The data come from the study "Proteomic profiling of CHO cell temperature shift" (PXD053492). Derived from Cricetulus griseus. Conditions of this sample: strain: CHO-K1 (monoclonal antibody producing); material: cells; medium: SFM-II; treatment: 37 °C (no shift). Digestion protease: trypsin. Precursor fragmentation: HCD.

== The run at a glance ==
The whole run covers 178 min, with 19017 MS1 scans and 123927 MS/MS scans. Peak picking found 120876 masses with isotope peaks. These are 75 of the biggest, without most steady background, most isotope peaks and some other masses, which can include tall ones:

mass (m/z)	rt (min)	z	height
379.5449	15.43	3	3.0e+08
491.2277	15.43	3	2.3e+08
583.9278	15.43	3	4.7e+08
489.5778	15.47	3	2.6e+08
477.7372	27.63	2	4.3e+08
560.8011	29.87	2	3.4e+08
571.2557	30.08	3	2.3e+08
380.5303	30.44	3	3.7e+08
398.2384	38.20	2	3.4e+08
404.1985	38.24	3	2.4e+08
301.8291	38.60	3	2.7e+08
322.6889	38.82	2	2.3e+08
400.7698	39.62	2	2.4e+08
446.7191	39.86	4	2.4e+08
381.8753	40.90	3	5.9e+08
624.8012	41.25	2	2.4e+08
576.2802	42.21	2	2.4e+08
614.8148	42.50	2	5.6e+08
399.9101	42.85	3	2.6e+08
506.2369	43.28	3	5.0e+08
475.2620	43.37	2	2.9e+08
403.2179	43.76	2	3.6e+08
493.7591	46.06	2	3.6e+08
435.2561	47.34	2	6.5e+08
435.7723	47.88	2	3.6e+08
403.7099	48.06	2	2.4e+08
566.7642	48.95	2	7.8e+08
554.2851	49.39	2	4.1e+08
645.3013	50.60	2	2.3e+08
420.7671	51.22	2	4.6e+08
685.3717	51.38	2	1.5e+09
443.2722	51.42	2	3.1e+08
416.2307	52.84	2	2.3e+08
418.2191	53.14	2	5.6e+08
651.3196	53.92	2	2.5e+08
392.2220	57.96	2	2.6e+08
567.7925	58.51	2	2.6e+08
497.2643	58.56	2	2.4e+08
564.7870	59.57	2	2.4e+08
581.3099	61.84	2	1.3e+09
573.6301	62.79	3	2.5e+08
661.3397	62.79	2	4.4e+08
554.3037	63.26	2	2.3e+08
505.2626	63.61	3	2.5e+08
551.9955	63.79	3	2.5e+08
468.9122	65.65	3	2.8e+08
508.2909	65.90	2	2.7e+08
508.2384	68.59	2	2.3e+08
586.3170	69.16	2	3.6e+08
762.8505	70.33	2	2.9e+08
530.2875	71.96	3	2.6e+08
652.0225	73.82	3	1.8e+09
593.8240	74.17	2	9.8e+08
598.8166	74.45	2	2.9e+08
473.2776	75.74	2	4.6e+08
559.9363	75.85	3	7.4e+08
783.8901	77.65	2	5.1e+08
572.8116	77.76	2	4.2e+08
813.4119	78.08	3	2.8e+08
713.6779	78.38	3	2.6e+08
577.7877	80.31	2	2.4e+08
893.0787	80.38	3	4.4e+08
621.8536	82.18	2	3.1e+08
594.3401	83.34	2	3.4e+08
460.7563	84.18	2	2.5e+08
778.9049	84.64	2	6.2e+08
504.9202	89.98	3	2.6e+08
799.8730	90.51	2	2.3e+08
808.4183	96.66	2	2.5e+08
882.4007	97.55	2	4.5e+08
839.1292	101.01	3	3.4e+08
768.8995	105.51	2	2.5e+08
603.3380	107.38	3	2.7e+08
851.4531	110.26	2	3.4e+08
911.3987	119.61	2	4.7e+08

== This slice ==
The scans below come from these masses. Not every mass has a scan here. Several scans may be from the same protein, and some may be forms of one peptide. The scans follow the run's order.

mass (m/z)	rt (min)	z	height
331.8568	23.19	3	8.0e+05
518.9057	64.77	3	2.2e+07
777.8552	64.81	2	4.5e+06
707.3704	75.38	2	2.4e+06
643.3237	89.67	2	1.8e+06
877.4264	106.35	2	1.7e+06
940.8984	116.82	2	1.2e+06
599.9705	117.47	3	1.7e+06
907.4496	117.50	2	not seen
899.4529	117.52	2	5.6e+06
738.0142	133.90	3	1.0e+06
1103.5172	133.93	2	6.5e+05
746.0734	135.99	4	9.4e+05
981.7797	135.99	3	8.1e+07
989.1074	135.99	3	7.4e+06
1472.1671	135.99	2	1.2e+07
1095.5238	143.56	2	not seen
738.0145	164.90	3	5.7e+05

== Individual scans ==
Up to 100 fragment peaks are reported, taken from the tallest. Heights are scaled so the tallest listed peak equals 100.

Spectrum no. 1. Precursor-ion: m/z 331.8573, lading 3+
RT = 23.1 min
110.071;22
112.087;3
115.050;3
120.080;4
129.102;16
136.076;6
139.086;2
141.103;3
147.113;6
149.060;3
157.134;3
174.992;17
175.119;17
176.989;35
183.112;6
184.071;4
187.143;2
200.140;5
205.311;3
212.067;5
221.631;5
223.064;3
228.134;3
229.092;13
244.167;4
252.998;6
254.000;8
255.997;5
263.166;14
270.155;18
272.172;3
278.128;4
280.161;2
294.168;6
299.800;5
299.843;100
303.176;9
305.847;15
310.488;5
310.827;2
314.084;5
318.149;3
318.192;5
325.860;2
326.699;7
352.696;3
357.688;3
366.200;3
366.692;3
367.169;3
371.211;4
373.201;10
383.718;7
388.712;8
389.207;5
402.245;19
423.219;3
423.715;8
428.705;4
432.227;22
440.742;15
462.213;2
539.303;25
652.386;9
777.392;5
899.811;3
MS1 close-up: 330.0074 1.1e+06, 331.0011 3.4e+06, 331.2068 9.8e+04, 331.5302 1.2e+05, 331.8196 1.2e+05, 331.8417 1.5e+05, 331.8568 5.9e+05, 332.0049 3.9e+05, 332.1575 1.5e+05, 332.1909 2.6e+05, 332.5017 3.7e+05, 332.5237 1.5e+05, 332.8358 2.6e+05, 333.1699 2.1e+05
Best match: LNNLHVQR [0.99]
From: GID complex subunit 8 (Gid8, G3HGX7)
Assigned peaks: 175.119 -> y1, 303.176 -> y2, 402.245 -> y3, 539.303 -> y4, 270.155 -> y4++, 652.386 -> y5, 326.699 -> y5++, 383.718 -> y6++, 440.742 -> y7++, 228.134 -> b2, 432.227 -> y7-NH3++, 200.140 -> a2, 110.071 -> imm H, 112.087 -> imm R-NH3

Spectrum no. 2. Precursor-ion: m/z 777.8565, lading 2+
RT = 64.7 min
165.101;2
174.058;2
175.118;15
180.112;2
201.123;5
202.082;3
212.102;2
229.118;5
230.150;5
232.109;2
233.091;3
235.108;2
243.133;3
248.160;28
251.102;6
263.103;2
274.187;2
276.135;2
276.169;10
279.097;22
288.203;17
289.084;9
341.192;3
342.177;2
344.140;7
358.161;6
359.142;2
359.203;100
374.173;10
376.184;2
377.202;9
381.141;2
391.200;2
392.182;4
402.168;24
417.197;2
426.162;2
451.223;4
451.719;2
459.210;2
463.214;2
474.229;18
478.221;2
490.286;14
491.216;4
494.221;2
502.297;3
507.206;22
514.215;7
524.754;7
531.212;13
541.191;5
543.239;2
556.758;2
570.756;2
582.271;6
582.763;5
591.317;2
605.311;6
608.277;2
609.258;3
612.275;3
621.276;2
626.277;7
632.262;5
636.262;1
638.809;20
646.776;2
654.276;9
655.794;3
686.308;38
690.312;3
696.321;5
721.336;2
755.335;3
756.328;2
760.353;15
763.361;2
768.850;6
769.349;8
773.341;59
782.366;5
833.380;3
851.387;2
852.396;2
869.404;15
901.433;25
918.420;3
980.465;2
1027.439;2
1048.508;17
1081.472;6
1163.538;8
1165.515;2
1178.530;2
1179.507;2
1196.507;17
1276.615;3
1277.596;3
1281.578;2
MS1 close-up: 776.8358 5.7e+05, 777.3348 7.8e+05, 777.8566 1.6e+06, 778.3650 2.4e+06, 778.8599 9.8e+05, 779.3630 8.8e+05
Best match: YDLDFKSPDDPSR [0.99]
From: phosphopyruvate hydratase (LOC113830659, A0A9J7JD91)
Assigned peaks: 175.118 -> y1, 359.203 -> y3, 474.229 -> y4, 686.308 -> y6, 773.341 -> y7, 901.433 -> y8, 451.223 -> y8++, 1048.508 -> y9, 524.754 -> y9++, 1163.538 -> y10, 582.271 -> y10++, 1276.615 -> y11, 638.809 -> y11++, 696.321 -> y12++, 279.097 -> b2, 392.182 -> b3, 507.206 -> b4, 654.276 -> b5, 782.366 -> b6, 869.404 -> b7, 1081.472 -> b9, 1196.507 -> b10, 341.192 -> y3-H2O, 342.177 -> y3-NH3, 755.335 -> y7-H2O, 374.173 -> b3-H2O, 636.262 -> b5-H2O, 851.387 -> b7-H2O, 251.102 -> a2, 626.277 -> a5, 768.850 -> prec-H2O++, 769.349 -> prec-NH3++, 201.123 -> internal DL-CO, 229.118 -> internal DL, 235.108 -> internal DF-CO, 263.103 -> internal DF, 276.169 -> internal FK, 376.184 -> internal LDF, 852.396 -> b7-H2O 13C

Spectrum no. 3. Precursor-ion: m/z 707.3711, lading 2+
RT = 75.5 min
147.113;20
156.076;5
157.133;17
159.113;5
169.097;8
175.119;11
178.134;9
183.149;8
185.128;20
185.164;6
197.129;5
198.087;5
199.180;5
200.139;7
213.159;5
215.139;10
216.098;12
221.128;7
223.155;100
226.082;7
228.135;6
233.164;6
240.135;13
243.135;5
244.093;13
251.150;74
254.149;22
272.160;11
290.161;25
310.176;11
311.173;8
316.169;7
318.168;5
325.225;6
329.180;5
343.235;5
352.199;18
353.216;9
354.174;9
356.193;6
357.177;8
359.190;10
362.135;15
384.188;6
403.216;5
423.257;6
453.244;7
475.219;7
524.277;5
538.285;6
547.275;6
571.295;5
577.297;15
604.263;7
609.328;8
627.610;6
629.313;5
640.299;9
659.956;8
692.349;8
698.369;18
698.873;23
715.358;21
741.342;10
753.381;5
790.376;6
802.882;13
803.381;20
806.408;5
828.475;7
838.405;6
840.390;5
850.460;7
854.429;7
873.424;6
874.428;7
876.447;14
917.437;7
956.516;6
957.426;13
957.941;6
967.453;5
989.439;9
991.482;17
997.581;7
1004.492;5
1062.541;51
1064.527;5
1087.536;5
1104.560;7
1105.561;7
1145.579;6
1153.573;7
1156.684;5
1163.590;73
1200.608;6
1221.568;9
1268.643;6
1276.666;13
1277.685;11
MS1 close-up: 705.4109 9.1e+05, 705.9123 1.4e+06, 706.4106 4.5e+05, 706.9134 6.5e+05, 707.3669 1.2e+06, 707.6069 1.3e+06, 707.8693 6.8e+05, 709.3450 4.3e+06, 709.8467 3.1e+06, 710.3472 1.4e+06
Best match: HITPDQLADLYK [0.99]
From: phosphopyruvate hydratase (LOC113830659, A0A9J7JD91)
Assigned peaks: 147.113 -> y1, 310.176 -> y2, 423.257 -> y3, 538.285 -> y4, 609.328 -> y5, 850.460 -> y7, 1062.541 -> y9, 1163.590 -> y10, 1276.666 -> y11, 251.150 -> b2, 352.199 -> b3, 692.349 -> b6, 403.216 -> b7++, 876.447 -> b8, 991.482 -> b9, 1104.560 -> b10, 1145.579 -> y10-H2O, 1087.536 -> b10-NH3, 223.155 -> a2, 698.369 -> prec-H2O++, 698.873 -> prec-NH3++, 157.133 -> internal LA-CO, 185.128 -> internal LA, 197.129 -> internal IT-H2O, 215.139 -> internal IT, 216.098 -> internal DQ-CO, 244.093 -> internal DQ, 357.177 -> internal DQL, 1105.561 -> b10 13C

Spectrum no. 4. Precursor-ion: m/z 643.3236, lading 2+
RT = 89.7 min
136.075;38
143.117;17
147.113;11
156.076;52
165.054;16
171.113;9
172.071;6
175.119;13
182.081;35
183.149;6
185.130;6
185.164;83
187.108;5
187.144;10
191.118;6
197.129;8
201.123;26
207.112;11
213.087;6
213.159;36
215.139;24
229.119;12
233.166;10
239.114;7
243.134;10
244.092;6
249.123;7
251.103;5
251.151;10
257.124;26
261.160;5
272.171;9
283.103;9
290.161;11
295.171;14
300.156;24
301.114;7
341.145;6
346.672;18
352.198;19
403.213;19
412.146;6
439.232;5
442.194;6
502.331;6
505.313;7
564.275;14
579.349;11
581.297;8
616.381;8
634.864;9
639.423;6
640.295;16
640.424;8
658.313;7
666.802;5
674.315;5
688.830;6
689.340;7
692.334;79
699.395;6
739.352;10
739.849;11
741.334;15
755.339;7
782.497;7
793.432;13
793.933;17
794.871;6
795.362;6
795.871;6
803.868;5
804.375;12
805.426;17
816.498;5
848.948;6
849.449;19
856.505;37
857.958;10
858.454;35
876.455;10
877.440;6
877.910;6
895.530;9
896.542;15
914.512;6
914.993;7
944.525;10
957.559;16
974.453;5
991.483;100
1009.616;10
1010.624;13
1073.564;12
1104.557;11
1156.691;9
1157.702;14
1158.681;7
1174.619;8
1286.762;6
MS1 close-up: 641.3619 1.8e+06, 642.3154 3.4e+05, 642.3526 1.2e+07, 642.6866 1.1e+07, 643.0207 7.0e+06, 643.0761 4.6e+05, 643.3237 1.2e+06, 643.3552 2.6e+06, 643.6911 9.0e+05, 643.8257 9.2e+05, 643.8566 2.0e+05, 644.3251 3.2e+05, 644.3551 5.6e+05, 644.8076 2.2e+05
Against scan 3, this peptide measures about 128.09 Da lighter. Recurring here: that scan's b2, b3, b6, b7++, b8, b9 and b10. Moved by the same mass: scan 3's y2 to 182.081 (y1 here).
Best match: HITPDQLADLY [0.99]
From: phosphopyruvate hydratase (LOC113830659, A0A9J7JD91)
Assigned peaks: 182.081 -> y1, 295.171 -> y2, 251.151 -> b2, 352.198 -> b3, 564.275 -> b5, 692.334 -> b6, 346.672 -> b6++, 805.426 -> b7, 403.213 -> b7++, 876.455 -> b8, 991.483 -> b9, 1104.557 -> b10, 674.315 -> b6-H2O, 858.454 -> b8-H2O, 974.453 -> b9-NH3, 300.156 -> internal LAD, 341.145 -> internal PDQ, 442.194 -> internal TPDQ, 640.295 -> internal PDQLAD, 136.075 -> imm Y

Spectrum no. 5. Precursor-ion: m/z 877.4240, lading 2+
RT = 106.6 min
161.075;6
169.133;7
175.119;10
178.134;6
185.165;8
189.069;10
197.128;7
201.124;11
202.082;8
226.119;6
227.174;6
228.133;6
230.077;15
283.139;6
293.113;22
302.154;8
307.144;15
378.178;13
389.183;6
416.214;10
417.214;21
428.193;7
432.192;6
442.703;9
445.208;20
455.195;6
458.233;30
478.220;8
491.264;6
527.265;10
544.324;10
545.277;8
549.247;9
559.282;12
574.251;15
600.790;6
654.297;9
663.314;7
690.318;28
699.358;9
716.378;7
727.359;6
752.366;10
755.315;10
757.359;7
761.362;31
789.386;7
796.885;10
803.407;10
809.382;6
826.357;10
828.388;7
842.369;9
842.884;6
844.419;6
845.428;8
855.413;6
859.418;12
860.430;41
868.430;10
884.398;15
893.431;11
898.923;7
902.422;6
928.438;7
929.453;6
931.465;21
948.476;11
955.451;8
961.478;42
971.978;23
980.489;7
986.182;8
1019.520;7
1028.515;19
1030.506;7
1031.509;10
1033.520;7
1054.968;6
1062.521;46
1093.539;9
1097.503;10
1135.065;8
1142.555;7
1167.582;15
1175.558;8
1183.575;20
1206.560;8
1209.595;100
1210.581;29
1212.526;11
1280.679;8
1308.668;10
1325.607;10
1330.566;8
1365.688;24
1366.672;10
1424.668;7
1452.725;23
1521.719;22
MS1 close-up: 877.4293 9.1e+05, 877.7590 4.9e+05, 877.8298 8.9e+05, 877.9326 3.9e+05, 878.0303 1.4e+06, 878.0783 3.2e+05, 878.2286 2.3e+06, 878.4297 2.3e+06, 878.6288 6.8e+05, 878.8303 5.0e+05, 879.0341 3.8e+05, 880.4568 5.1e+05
Best match: GMLSGVFTTGIMTPGER [0.90]
From: Mitochondrial carnitine/acylcarnitine carrier protein (Slc25a20, G3IB81)
Assigned peaks: 175.119 -> y1, 458.233 -> y4, 559.282 -> y5, 690.318 -> y6, 803.407 -> y7, 860.430 -> y8, 961.478 -> y9, 1062.521 -> y10, 1209.595 -> y11, 1308.668 -> y12, 1365.688 -> y13, 1452.725 -> y14, 189.069 -> b2, 302.154 -> b3, 389.183 -> b4, 545.277 -> b6, 428.193 -> b5-H2O, 527.265 -> b6-H2O, 161.075 -> a2, 868.430 -> prec-H2O++

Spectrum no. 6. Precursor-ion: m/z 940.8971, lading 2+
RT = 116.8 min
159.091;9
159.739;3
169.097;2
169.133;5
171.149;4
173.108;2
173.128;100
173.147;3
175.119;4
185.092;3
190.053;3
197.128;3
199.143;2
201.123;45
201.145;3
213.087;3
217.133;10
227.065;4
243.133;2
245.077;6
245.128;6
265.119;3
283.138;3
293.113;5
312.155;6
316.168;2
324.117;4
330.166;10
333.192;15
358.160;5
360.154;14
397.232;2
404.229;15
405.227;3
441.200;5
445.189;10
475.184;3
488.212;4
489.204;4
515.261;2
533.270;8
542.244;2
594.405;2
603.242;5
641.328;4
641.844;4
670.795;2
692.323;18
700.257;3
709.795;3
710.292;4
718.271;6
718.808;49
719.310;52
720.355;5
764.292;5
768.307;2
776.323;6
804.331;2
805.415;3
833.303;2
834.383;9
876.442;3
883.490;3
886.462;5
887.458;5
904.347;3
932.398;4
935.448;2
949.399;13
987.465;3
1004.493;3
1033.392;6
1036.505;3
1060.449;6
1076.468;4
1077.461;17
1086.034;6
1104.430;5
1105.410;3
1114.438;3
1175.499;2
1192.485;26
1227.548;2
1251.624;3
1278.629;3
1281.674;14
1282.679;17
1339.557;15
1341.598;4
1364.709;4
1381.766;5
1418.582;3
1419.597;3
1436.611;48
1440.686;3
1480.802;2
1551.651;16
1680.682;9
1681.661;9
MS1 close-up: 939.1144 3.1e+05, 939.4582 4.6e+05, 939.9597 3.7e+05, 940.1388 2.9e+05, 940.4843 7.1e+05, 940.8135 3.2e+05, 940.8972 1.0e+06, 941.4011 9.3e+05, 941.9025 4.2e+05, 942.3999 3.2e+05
Best match: SIEDPFDQDDWEAWK [0.99]
From: phosphopyruvate hydratase (LOC113830659, A0A9J7JD91)
Assigned peaks: 333.192 -> y2, 404.229 -> y3, 533.270 -> y4, 834.383 -> y6, 949.399 -> y7, 1077.461 -> y8, 1192.485 -> y9, 1339.557 -> y10, 1436.611 -> y11, 718.808 -> y11++, 1551.651 -> y12, 776.323 -> y12++, 1680.682 -> y13, 201.123 -> b2, 330.166 -> b3, 445.189 -> b4, 542.244 -> b5, 804.331 -> b7, 932.398 -> b8, 316.168 -> y2-NH3, 515.261 -> y4-H2O, 1060.449 -> y8-NH3, 1418.582 -> y11-H2O, 1419.597 -> y11-NH3, 709.795 -> y11-H2O++, 710.292 -> y11-NH3++, 312.155 -> b3-H2O, 173.128 -> a2, 185.092 -> internal DP-CO, 213.087 -> internal DP, 217.133 -> internal PF-CO, 227.065 -> internal ED-H2O, 243.133 -> internal IE, 245.077 -> internal ED, 245.128 -> internal PF, 358.160 -> internal IED, 360.154 -> internal DPF, 475.184 -> internal DPFD, 488.212 -> internal PFDQ, 603.242 -> internal PFDQD, 718.271 -> internal PFDQDD, 159.091 -> imm W, 719.310 -> y11++ 13C

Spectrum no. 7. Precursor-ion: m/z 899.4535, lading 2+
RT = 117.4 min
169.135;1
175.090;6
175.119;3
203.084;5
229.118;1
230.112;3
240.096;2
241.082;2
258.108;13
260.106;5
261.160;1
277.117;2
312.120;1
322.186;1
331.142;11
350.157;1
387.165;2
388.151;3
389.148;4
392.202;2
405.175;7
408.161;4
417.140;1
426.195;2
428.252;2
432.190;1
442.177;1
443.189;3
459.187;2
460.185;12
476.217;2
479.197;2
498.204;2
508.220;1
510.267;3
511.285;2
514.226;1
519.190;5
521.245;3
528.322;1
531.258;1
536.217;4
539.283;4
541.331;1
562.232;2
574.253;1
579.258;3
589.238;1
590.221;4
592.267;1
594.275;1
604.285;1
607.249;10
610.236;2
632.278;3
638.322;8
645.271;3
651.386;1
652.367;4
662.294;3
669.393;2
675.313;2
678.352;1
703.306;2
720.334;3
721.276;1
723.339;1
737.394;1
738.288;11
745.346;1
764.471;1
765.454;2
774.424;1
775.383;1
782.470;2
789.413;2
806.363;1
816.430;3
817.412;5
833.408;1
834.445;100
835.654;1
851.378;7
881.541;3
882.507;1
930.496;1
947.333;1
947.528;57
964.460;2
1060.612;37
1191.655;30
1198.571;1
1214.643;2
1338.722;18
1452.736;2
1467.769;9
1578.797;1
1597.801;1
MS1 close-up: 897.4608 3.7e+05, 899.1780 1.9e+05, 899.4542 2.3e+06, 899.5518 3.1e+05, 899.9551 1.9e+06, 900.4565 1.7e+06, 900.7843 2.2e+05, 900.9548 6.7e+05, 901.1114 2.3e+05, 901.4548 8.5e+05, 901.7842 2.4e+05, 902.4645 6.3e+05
Best match: AMQEFMILPVGASTFR [0.99]
From: phosphopyruvate hydratase (LOC113830659, A0A9J7JD91)
Assigned peaks: 175.119 -> y1, 322.186 -> y2, 510.267 -> y4, 638.322 -> y6, 737.394 -> y7, 834.445 -> y8, 947.528 -> y9, 1060.612 -> y10, 1191.655 -> y11, 1338.722 -> y12, 1467.769 -> y13, 203.084 -> b2, 331.142 -> b3, 460.185 -> b4, 607.249 -> b5, 738.288 -> b6, 851.378 -> b7, 964.460 -> b8, 816.430 -> y8-H2O, 817.412 -> y8-NH3, 930.496 -> y9-NH3, 1578.797 -> y14-NH3, 789.413 -> y14-H2O++, 442.177 -> b4-H2O, 589.238 -> b5-H2O, 590.221 -> b5-NH3, 721.276 -> b6-NH3, 175.090 -> a2, 432.190 -> a4, 579.258 -> a5, 230.112 -> internal QE-CO, 240.096 -> internal QE-H2O, 258.108 -> internal QE, 260.106 -> internal MQ, 277.117 -> internal EF, 387.165 -> internal QEF-H2O, 389.148 -> internal MQE, 392.202 -> internal FMI, 405.175 -> internal QEF, 408.161 -> internal EFM, 521.245 -> internal EFMI, 536.217 -> internal MQEF

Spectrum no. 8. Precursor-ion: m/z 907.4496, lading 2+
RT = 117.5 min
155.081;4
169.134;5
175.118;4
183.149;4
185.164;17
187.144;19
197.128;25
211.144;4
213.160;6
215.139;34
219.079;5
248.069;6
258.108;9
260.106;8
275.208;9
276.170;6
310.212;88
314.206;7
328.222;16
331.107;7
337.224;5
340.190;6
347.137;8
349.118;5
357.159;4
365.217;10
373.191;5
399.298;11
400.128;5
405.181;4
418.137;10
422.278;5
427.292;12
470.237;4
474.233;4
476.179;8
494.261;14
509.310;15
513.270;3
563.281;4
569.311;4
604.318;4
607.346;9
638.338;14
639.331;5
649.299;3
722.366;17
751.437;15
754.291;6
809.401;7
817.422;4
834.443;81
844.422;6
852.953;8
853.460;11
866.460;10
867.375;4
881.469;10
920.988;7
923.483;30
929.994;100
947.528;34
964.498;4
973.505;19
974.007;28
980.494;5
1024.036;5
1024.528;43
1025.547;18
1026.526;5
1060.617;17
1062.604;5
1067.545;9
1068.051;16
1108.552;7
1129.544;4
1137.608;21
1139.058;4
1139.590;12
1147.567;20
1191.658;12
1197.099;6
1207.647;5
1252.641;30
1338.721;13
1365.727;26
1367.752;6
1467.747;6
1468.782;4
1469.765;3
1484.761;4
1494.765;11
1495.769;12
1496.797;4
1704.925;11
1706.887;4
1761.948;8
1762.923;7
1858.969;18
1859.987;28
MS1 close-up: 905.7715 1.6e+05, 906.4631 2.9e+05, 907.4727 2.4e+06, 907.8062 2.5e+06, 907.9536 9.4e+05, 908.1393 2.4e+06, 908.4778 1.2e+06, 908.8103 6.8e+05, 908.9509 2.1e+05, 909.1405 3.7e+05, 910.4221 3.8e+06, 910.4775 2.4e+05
Relative to scan 7, this peptide measures about 15.99 Da heavier. Recurring here: that scan's y1, y8, y9, y10, y11, y12 and y13. Shifted by that mass: scan 7's b2 to 219.079, b3 to 347.137, b4 to 476.179, b6 to 754.291, b7 to 867.375.
Best match: AM(ox)QEFMILPVGASTFR [0.99]
From: phosphopyruvate hydratase (LOC113830659, A0A9J7JD91)
Assigned peaks: 175.118 -> y1, 834.443 -> y8, 947.528 -> y9, 1060.617 -> y10, 1191.658 -> y11, 1338.721 -> y12, 1467.747 -> y13, 219.079 -> b2, 347.137 -> b3, 476.179 -> b4, 754.291 -> b6, 867.375 -> b7, 817.422 -> y8-NH3, 155.081 -> b2-CH4SO

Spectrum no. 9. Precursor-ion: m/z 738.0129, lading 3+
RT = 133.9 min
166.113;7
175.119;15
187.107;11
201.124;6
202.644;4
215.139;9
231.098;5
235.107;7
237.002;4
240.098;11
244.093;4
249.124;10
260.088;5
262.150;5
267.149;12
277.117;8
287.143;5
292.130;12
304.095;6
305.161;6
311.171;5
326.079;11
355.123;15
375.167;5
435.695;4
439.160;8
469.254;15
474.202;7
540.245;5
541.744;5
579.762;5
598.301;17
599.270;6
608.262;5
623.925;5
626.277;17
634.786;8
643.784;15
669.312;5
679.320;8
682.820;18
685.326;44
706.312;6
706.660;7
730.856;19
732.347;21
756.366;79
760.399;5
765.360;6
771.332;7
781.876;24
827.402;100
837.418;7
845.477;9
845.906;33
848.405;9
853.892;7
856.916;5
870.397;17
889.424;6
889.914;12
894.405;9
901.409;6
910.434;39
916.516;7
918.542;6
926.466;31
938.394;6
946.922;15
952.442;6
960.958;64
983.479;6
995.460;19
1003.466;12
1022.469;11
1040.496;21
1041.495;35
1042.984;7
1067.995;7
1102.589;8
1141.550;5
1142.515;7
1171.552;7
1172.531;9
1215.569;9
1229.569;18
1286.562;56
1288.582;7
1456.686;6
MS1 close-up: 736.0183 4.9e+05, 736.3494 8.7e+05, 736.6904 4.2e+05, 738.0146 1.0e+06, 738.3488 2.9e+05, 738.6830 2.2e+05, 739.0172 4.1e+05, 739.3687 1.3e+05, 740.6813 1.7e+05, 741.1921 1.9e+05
Best match: unknown

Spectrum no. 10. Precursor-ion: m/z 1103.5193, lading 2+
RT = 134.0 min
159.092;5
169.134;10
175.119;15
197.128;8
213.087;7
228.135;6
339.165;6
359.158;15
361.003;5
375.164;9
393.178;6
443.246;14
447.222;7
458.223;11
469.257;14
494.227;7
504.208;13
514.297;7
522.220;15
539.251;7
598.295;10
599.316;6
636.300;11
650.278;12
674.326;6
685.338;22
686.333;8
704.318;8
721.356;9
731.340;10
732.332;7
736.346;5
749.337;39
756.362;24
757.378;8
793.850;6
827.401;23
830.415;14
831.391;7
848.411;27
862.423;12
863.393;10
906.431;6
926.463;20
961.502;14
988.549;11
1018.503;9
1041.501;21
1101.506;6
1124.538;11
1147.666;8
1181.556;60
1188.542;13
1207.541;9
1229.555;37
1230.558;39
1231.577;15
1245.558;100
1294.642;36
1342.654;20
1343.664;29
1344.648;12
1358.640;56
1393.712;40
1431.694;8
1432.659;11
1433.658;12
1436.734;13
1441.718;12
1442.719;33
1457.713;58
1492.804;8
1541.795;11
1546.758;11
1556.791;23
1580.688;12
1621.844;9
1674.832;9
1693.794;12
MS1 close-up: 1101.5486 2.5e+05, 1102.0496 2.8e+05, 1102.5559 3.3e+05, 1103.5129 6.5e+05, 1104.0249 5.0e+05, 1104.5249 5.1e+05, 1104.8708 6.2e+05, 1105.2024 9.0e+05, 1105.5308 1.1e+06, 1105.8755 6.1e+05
Best match: AGYTEQVVIGM(ox)DVAASEFFR [0.99]
From: phosphopyruvate hydratase (LOC113830659, A0A9J7JD91)
Assigned peaks: 175.119 -> y1, 469.257 -> y3, 598.295 -> y4, 685.338 -> y5, 756.362 -> y6, 827.401 -> y7, 926.463 -> y8, 1041.501 -> y9, 1188.542 -> y10, 1245.558 -> y11, 1358.640 -> y12, 1457.713 -> y13, 1556.791 -> y14, 393.178 -> b4, 522.220 -> b5, 650.278 -> b6, 749.337 -> b7, 848.411 -> b8, 961.502 -> b9, 1018.503 -> b10, 1124.538 -> y10-CH4SO, 1181.556 -> y11-CH4SO, 1294.642 -> y12-CH4SO, 1393.712 -> y13-CH4SO, 375.164 -> b4-H2O, 504.208 -> b5-H2O, 731.340 -> b7-H2O, 732.332 -> b7-NH3, 830.415 -> b8-H2O, 831.391 -> b8-NH3, 1432.659 -> b14-H2O, 1433.658 -> b14-NH3, 494.227 -> a5, 721.356 -> a7, 228.135 -> internal QV, 359.158 -> internal TEQ, 458.223 -> internal TEQV

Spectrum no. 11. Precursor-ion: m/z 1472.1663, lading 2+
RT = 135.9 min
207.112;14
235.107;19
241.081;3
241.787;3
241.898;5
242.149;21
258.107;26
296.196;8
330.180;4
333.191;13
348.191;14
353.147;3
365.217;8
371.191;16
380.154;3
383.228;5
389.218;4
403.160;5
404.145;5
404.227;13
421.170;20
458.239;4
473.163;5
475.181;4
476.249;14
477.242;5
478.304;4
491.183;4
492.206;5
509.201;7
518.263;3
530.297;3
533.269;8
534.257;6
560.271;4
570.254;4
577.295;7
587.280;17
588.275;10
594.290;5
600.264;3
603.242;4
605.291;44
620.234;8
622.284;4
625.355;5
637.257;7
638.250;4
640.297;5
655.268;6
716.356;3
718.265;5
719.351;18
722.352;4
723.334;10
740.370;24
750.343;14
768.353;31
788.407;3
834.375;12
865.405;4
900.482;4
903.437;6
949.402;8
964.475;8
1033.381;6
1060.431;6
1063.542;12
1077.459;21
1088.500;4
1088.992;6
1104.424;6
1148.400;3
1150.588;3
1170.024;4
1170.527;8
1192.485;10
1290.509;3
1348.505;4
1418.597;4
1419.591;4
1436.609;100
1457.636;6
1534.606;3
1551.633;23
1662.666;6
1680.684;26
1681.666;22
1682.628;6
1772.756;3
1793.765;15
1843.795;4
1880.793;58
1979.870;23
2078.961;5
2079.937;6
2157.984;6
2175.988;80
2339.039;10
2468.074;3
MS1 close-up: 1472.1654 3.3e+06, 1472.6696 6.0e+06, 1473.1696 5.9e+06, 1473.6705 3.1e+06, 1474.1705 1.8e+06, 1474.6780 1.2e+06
Compared with scan 6, this peptide measures about 1062.54 Da heavier. Shared peaks include scan 6's y4, y6, y7, y8, y9, y11, y12 and y13.
Best match: SFIQEYPVVSIEDPFDQDDWEAWK [0.99]
From: phosphopyruvate hydratase (LOC113830659, A0A9J7JD91)
Assigned peaks: 333.191 -> y2, 404.227 -> y3, 533.269 -> y4, 719.351 -> y5, 834.375 -> y6, 949.402 -> y7, 1077.459 -> y8, 1192.485 -> y9, 1436.609 -> y11, 1551.633 -> y12, 1680.684 -> y13, 1793.765 -> y14, 1880.793 -> y15, 1979.870 -> y16, 2175.988 -> y18, 1088.500 -> y18++, 2339.039 -> y19, 1170.024 -> y19++, 2468.074 -> y20, 235.107 -> b2, 348.191 -> b3, 476.249 -> b4, 605.291 -> b5, 768.353 -> b6, 865.405 -> b7, 964.475 -> b8, 1063.542 -> b9, 1060.431 -> y8-NH3, 1418.597 -> y11-H2O, 1419.591 -> y11-NH3, 1534.606 -> y12-NH3, 1662.666 -> y13-H2O, 2157.984 -> y18-H2O, 330.180 -> b3-H2O, 458.239 -> b4-H2O, 587.280 -> b5-H2O, 750.343 -> b6-H2O, 207.112 -> a2, 577.295 -> a5, 242.149 -> internal IQ, 258.107 -> internal QE, 296.196 -> internal PVV, 371.191 -> internal IQE, 383.228 -> internal PVVS, 389.218 -> internal FIQ, 403.160 -> internal QEY-H2O, 421.170 -> internal QEY, 475.181 -> internal DPFD, 518.263 -> internal FIQE, 534.257 -> internal IQEY, 603.242 -> internal PFDQD, 625.355 -> internal PVVSIE, 718.265 -> internal PFDQDD, 1170.527 -> y19++ 13C

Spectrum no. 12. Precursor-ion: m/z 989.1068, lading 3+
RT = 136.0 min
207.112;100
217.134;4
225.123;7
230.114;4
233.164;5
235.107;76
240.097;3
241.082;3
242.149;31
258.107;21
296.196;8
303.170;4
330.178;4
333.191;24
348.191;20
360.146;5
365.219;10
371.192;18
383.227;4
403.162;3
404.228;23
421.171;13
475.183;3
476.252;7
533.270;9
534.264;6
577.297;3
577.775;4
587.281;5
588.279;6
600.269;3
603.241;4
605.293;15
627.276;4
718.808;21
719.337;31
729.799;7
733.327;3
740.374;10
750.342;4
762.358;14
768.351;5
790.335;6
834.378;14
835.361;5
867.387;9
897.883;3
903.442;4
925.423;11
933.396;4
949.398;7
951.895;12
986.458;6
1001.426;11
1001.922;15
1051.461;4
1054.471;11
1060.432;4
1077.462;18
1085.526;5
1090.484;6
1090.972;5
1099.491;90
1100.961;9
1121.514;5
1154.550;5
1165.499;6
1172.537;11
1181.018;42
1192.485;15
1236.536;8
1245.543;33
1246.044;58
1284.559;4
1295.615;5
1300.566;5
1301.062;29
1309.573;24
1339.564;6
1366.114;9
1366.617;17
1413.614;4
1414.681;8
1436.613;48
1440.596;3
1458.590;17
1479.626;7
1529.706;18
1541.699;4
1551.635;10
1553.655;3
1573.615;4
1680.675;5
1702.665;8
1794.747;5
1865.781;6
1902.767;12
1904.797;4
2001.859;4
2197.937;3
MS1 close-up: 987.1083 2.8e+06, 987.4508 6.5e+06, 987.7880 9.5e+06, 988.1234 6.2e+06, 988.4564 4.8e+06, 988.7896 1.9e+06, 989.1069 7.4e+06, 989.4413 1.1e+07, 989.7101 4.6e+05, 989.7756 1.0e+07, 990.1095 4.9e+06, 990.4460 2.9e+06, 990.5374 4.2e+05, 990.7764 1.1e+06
Compared with scan 11, the neutral mass is about 21.98 Da heavier. Shared peaks include that scan's y4, y5, y6, y7, y8, y9, y11 and y12. Shifted by that mass, divided by the ion's charge: that scan's y13 to 1702.665, y15 to 1902.767, y16 to 2001.859, y18 to 2197.937, y18++ to 1099.491.
Best match: SFIQEYPVVSIEDPFDQDDWEAWK and a sodium ion in place of a proton (+21.982 Da), position not fixed by the fragments [0.90]
From: phosphopyruvate hydratase (LOC113830659, A0A9J7JD91)
Assigned peaks: 333.191 -> y2, 404.228 -> y3, 533.270 -> y4, 719.337 -> y5, 834.378 -> y6, 949.398 -> y7, 1077.462 -> y8, 1192.485 -> y9, 1339.564 -> y10, 1436.613 -> y11, 718.808 -> y11++, 1551.635 -> y12, 1702.665 -> y13, 1902.767 -> y15, 951.895 -> y15++, 2001.859 -> y16, 1001.426 -> y16++, 2197.937 -> y18, 1099.491 -> y18++, 1181.018 -> y19++, 1245.543 -> y20++, 1309.573 -> y21++, 1366.114 -> y22++, 235.107 -> b2, 348.191 -> b3, 476.252 -> b4, 605.293 -> b5, 768.351 -> b6, 1414.681 -> b12, 1529.706 -> b13, 1060.432 -> y8-NH3, 1090.484 -> y18-H2O++, 1090.972 -> y18-NH3++, 1236.536 -> y20-H2O++, 1300.566 -> y21-H2O++, 1301.062 -> y21-NH3++, 330.178 -> b3-H2O, 587.281 -> b5-H2O, 750.342 -> b6-H2O, 207.112 -> a2, 577.297 -> a5, 230.114 -> internal QE-CO, 240.097 -> internal QE-H2O, 242.149 -> internal IQ, 258.107 -> internal QE, 296.196 -> internal PVV, 371.192 -> internal IQE, 383.227 -> internal PVVS, 403.162 -> internal QEY-H2O, 421.171 -> internal QEY, 475.183 -> internal DPFD, 603.241 -> internal PFDQD, 1001.922 -> y16++ 13C, 1246.044 -> y20++ 13C, 1366.617 -> y22++ 13C

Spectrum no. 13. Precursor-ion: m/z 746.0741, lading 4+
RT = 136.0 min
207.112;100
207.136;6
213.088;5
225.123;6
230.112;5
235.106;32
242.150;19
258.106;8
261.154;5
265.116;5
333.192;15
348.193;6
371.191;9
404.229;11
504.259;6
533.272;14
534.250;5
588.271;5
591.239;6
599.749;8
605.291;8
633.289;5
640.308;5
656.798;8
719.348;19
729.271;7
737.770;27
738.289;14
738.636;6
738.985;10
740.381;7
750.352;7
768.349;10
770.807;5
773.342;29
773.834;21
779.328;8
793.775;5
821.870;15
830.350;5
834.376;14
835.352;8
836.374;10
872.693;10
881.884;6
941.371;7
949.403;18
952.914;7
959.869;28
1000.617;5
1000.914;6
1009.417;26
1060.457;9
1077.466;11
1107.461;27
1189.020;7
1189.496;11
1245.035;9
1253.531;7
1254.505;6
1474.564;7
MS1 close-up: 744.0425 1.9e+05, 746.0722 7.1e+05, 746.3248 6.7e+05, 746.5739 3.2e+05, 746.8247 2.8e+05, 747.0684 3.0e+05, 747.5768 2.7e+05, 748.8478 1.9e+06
Against scan 11, the neutral mass is about 37.95 Da heavier. The peaks in common include that scan's b6, y2, y3, y4, y5, y6, y7 and y8. Shifted by that mass, divided by the ion's charge: that scan's y11 to 1474.564, y18++ to 1107.461, y19++ to 1189.020.
Best match: SFIQEYPVVSIEDPFDQDDWEAWK with a calcium ion in place of two protons (+37.947 Da) (unlocalised) [0.90]
From: phosphopyruvate hydratase (LOC113830659, A0A9J7JD91)
Assigned peaks: 333.192 -> y2, 404.229 -> y3, 533.272 -> y4, 719.348 -> y5, 834.376 -> y6, 949.403 -> y7, 1077.466 -> y8, 1474.564 -> y11, 737.770 -> y11++, 959.869 -> y15++, 1009.417 -> y16++, 1107.461 -> y18++, 1189.020 -> y19++, 1253.531 -> y20++, 235.106 -> b2, 348.193 -> b3, 605.291 -> b5, 768.349 -> b6, 1060.457 -> y8-NH3, 729.271 -> y11-NH3++, 1000.914 -> y16-NH3++, 1245.035 -> y20-NH3++, 588.271 -> b5-NH3, 750.352 -> b6-H2O, 207.112 -> a2, 213.088 -> internal DP, 230.112 -> internal QE-CO, 242.150 -> internal IQ, 258.106 -> internal QE, 371.191 -> internal IQE

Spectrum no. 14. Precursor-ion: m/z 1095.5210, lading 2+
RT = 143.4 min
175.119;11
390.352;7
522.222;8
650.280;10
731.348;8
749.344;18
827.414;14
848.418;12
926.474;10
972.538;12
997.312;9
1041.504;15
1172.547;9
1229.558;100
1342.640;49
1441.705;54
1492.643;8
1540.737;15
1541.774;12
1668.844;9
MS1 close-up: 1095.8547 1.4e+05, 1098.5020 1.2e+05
Against scan 10, the neutral mass is about 16.00 Da lighter. Recurring here: scan 10's b5, b6, b7, b8, y1, y7, y8 and y9. Moved by the same mass: scan 10's y10 to 1172.547, y11 to 1229.558, y12 to 1342.640, y13 to 1441.705.
Best match: AGYTEQVVIGMDVAASEFFR [0.90]
From: phosphopyruvate hydratase (LOC113830659, A0A9J7JD91)
Assigned peaks: 175.119 -> y1, 827.414 -> y7, 926.474 -> y8, 1041.504 -> y9, 1172.547 -> y10, 1229.558 -> y11, 1342.640 -> y12, 1441.705 -> y13, 1668.844 -> y15, 522.222 -> b5, 650.280 -> b6, 749.344 -> b7, 848.418 -> b8, 731.348 -> b7-H2O

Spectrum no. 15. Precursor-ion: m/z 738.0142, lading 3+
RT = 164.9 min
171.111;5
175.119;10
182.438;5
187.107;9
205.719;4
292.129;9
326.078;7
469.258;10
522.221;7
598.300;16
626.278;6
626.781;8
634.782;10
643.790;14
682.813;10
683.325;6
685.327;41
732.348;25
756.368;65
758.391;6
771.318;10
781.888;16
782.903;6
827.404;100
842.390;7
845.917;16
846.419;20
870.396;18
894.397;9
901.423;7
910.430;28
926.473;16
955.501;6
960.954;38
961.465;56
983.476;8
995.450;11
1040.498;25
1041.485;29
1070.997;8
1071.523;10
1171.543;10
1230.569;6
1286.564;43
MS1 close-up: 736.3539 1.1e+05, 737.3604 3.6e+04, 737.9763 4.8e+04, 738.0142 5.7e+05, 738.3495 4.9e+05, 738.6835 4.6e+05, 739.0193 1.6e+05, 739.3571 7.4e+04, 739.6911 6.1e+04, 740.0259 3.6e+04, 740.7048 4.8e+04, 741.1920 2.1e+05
Best match: no reliable match

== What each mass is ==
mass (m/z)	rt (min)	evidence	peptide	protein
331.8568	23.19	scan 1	LNNLHVQR	Gid8
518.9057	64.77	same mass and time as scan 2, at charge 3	YDLDFKSPDDPSR	phosphopyruvate hydratase (A0A9J7JD91)
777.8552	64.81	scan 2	YDLDFKSPDDPSR	phosphopyruvate hydratase (A0A9J7JD91)
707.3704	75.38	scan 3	HITPDQLADLYK	phosphopyruvate hydratase (A0A9J7JD91)
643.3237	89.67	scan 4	HITPDQLADLY	phosphopyruvate hydratase (A0A9J7JD91)
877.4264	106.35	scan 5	GMLSGVFTTGIMTPGER	Slc25a20
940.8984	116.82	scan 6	SIEDPFDQDDWEAWK	phosphopyruvate hydratase (A0A9J7JD91)
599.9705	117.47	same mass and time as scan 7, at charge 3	AMQEFMILPVGASTFR	phosphopyruvate hydratase (A0A9J7JD91)
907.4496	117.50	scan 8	AM(ox)QEFMILPVGASTFR	phosphopyruvate hydratase (A0A9J7JD91)
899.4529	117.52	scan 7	AMQEFMILPVGASTFR	phosphopyruvate hydratase (A0A9J7JD91)
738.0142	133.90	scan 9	not assigned	-
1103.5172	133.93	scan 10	AGYTEQVVIGM(ox)DVAASEFFR	phosphopyruvate hydratase (A0A9J7JD91)
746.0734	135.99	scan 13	SFIQEYPVVSIEDPFDQDDWEAWK + a calcium ion in place of two protons (+37.947 Da) (site open)	phosphopyruvate hydratase (A0A9J7JD91)
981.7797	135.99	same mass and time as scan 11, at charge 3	SFIQEYPVVSIEDPFDQDDWEAWK	phosphopyruvate hydratase (A0A9J7JD91)
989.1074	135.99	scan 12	SFIQEYPVVSIEDPFDQDDWEAWK, carrying a sodium ion in place of a proton (+21.982 Da) at an undetermined site	phosphopyruvate hydratase (A0A9J7JD91)
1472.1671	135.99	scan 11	SFIQEYPVVSIEDPFDQDDWEAWK	phosphopyruvate hydratase (A0A9J7JD91)
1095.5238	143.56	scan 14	AGYTEQVVIGMDVAASEFFR	phosphopyruvate hydratase (A0A9J7JD91)
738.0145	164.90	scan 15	not assigned	-

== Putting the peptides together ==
- Scans 2, 3, 4, 6, 7, 8, 10, 11, 12, 13 and 14: 7 peptides of phosphopyruvate hydratase (LOC113830659, A0A9J7JD91). These scans cover residues 164-179, 234-253 and 257-305 of its 434 residues.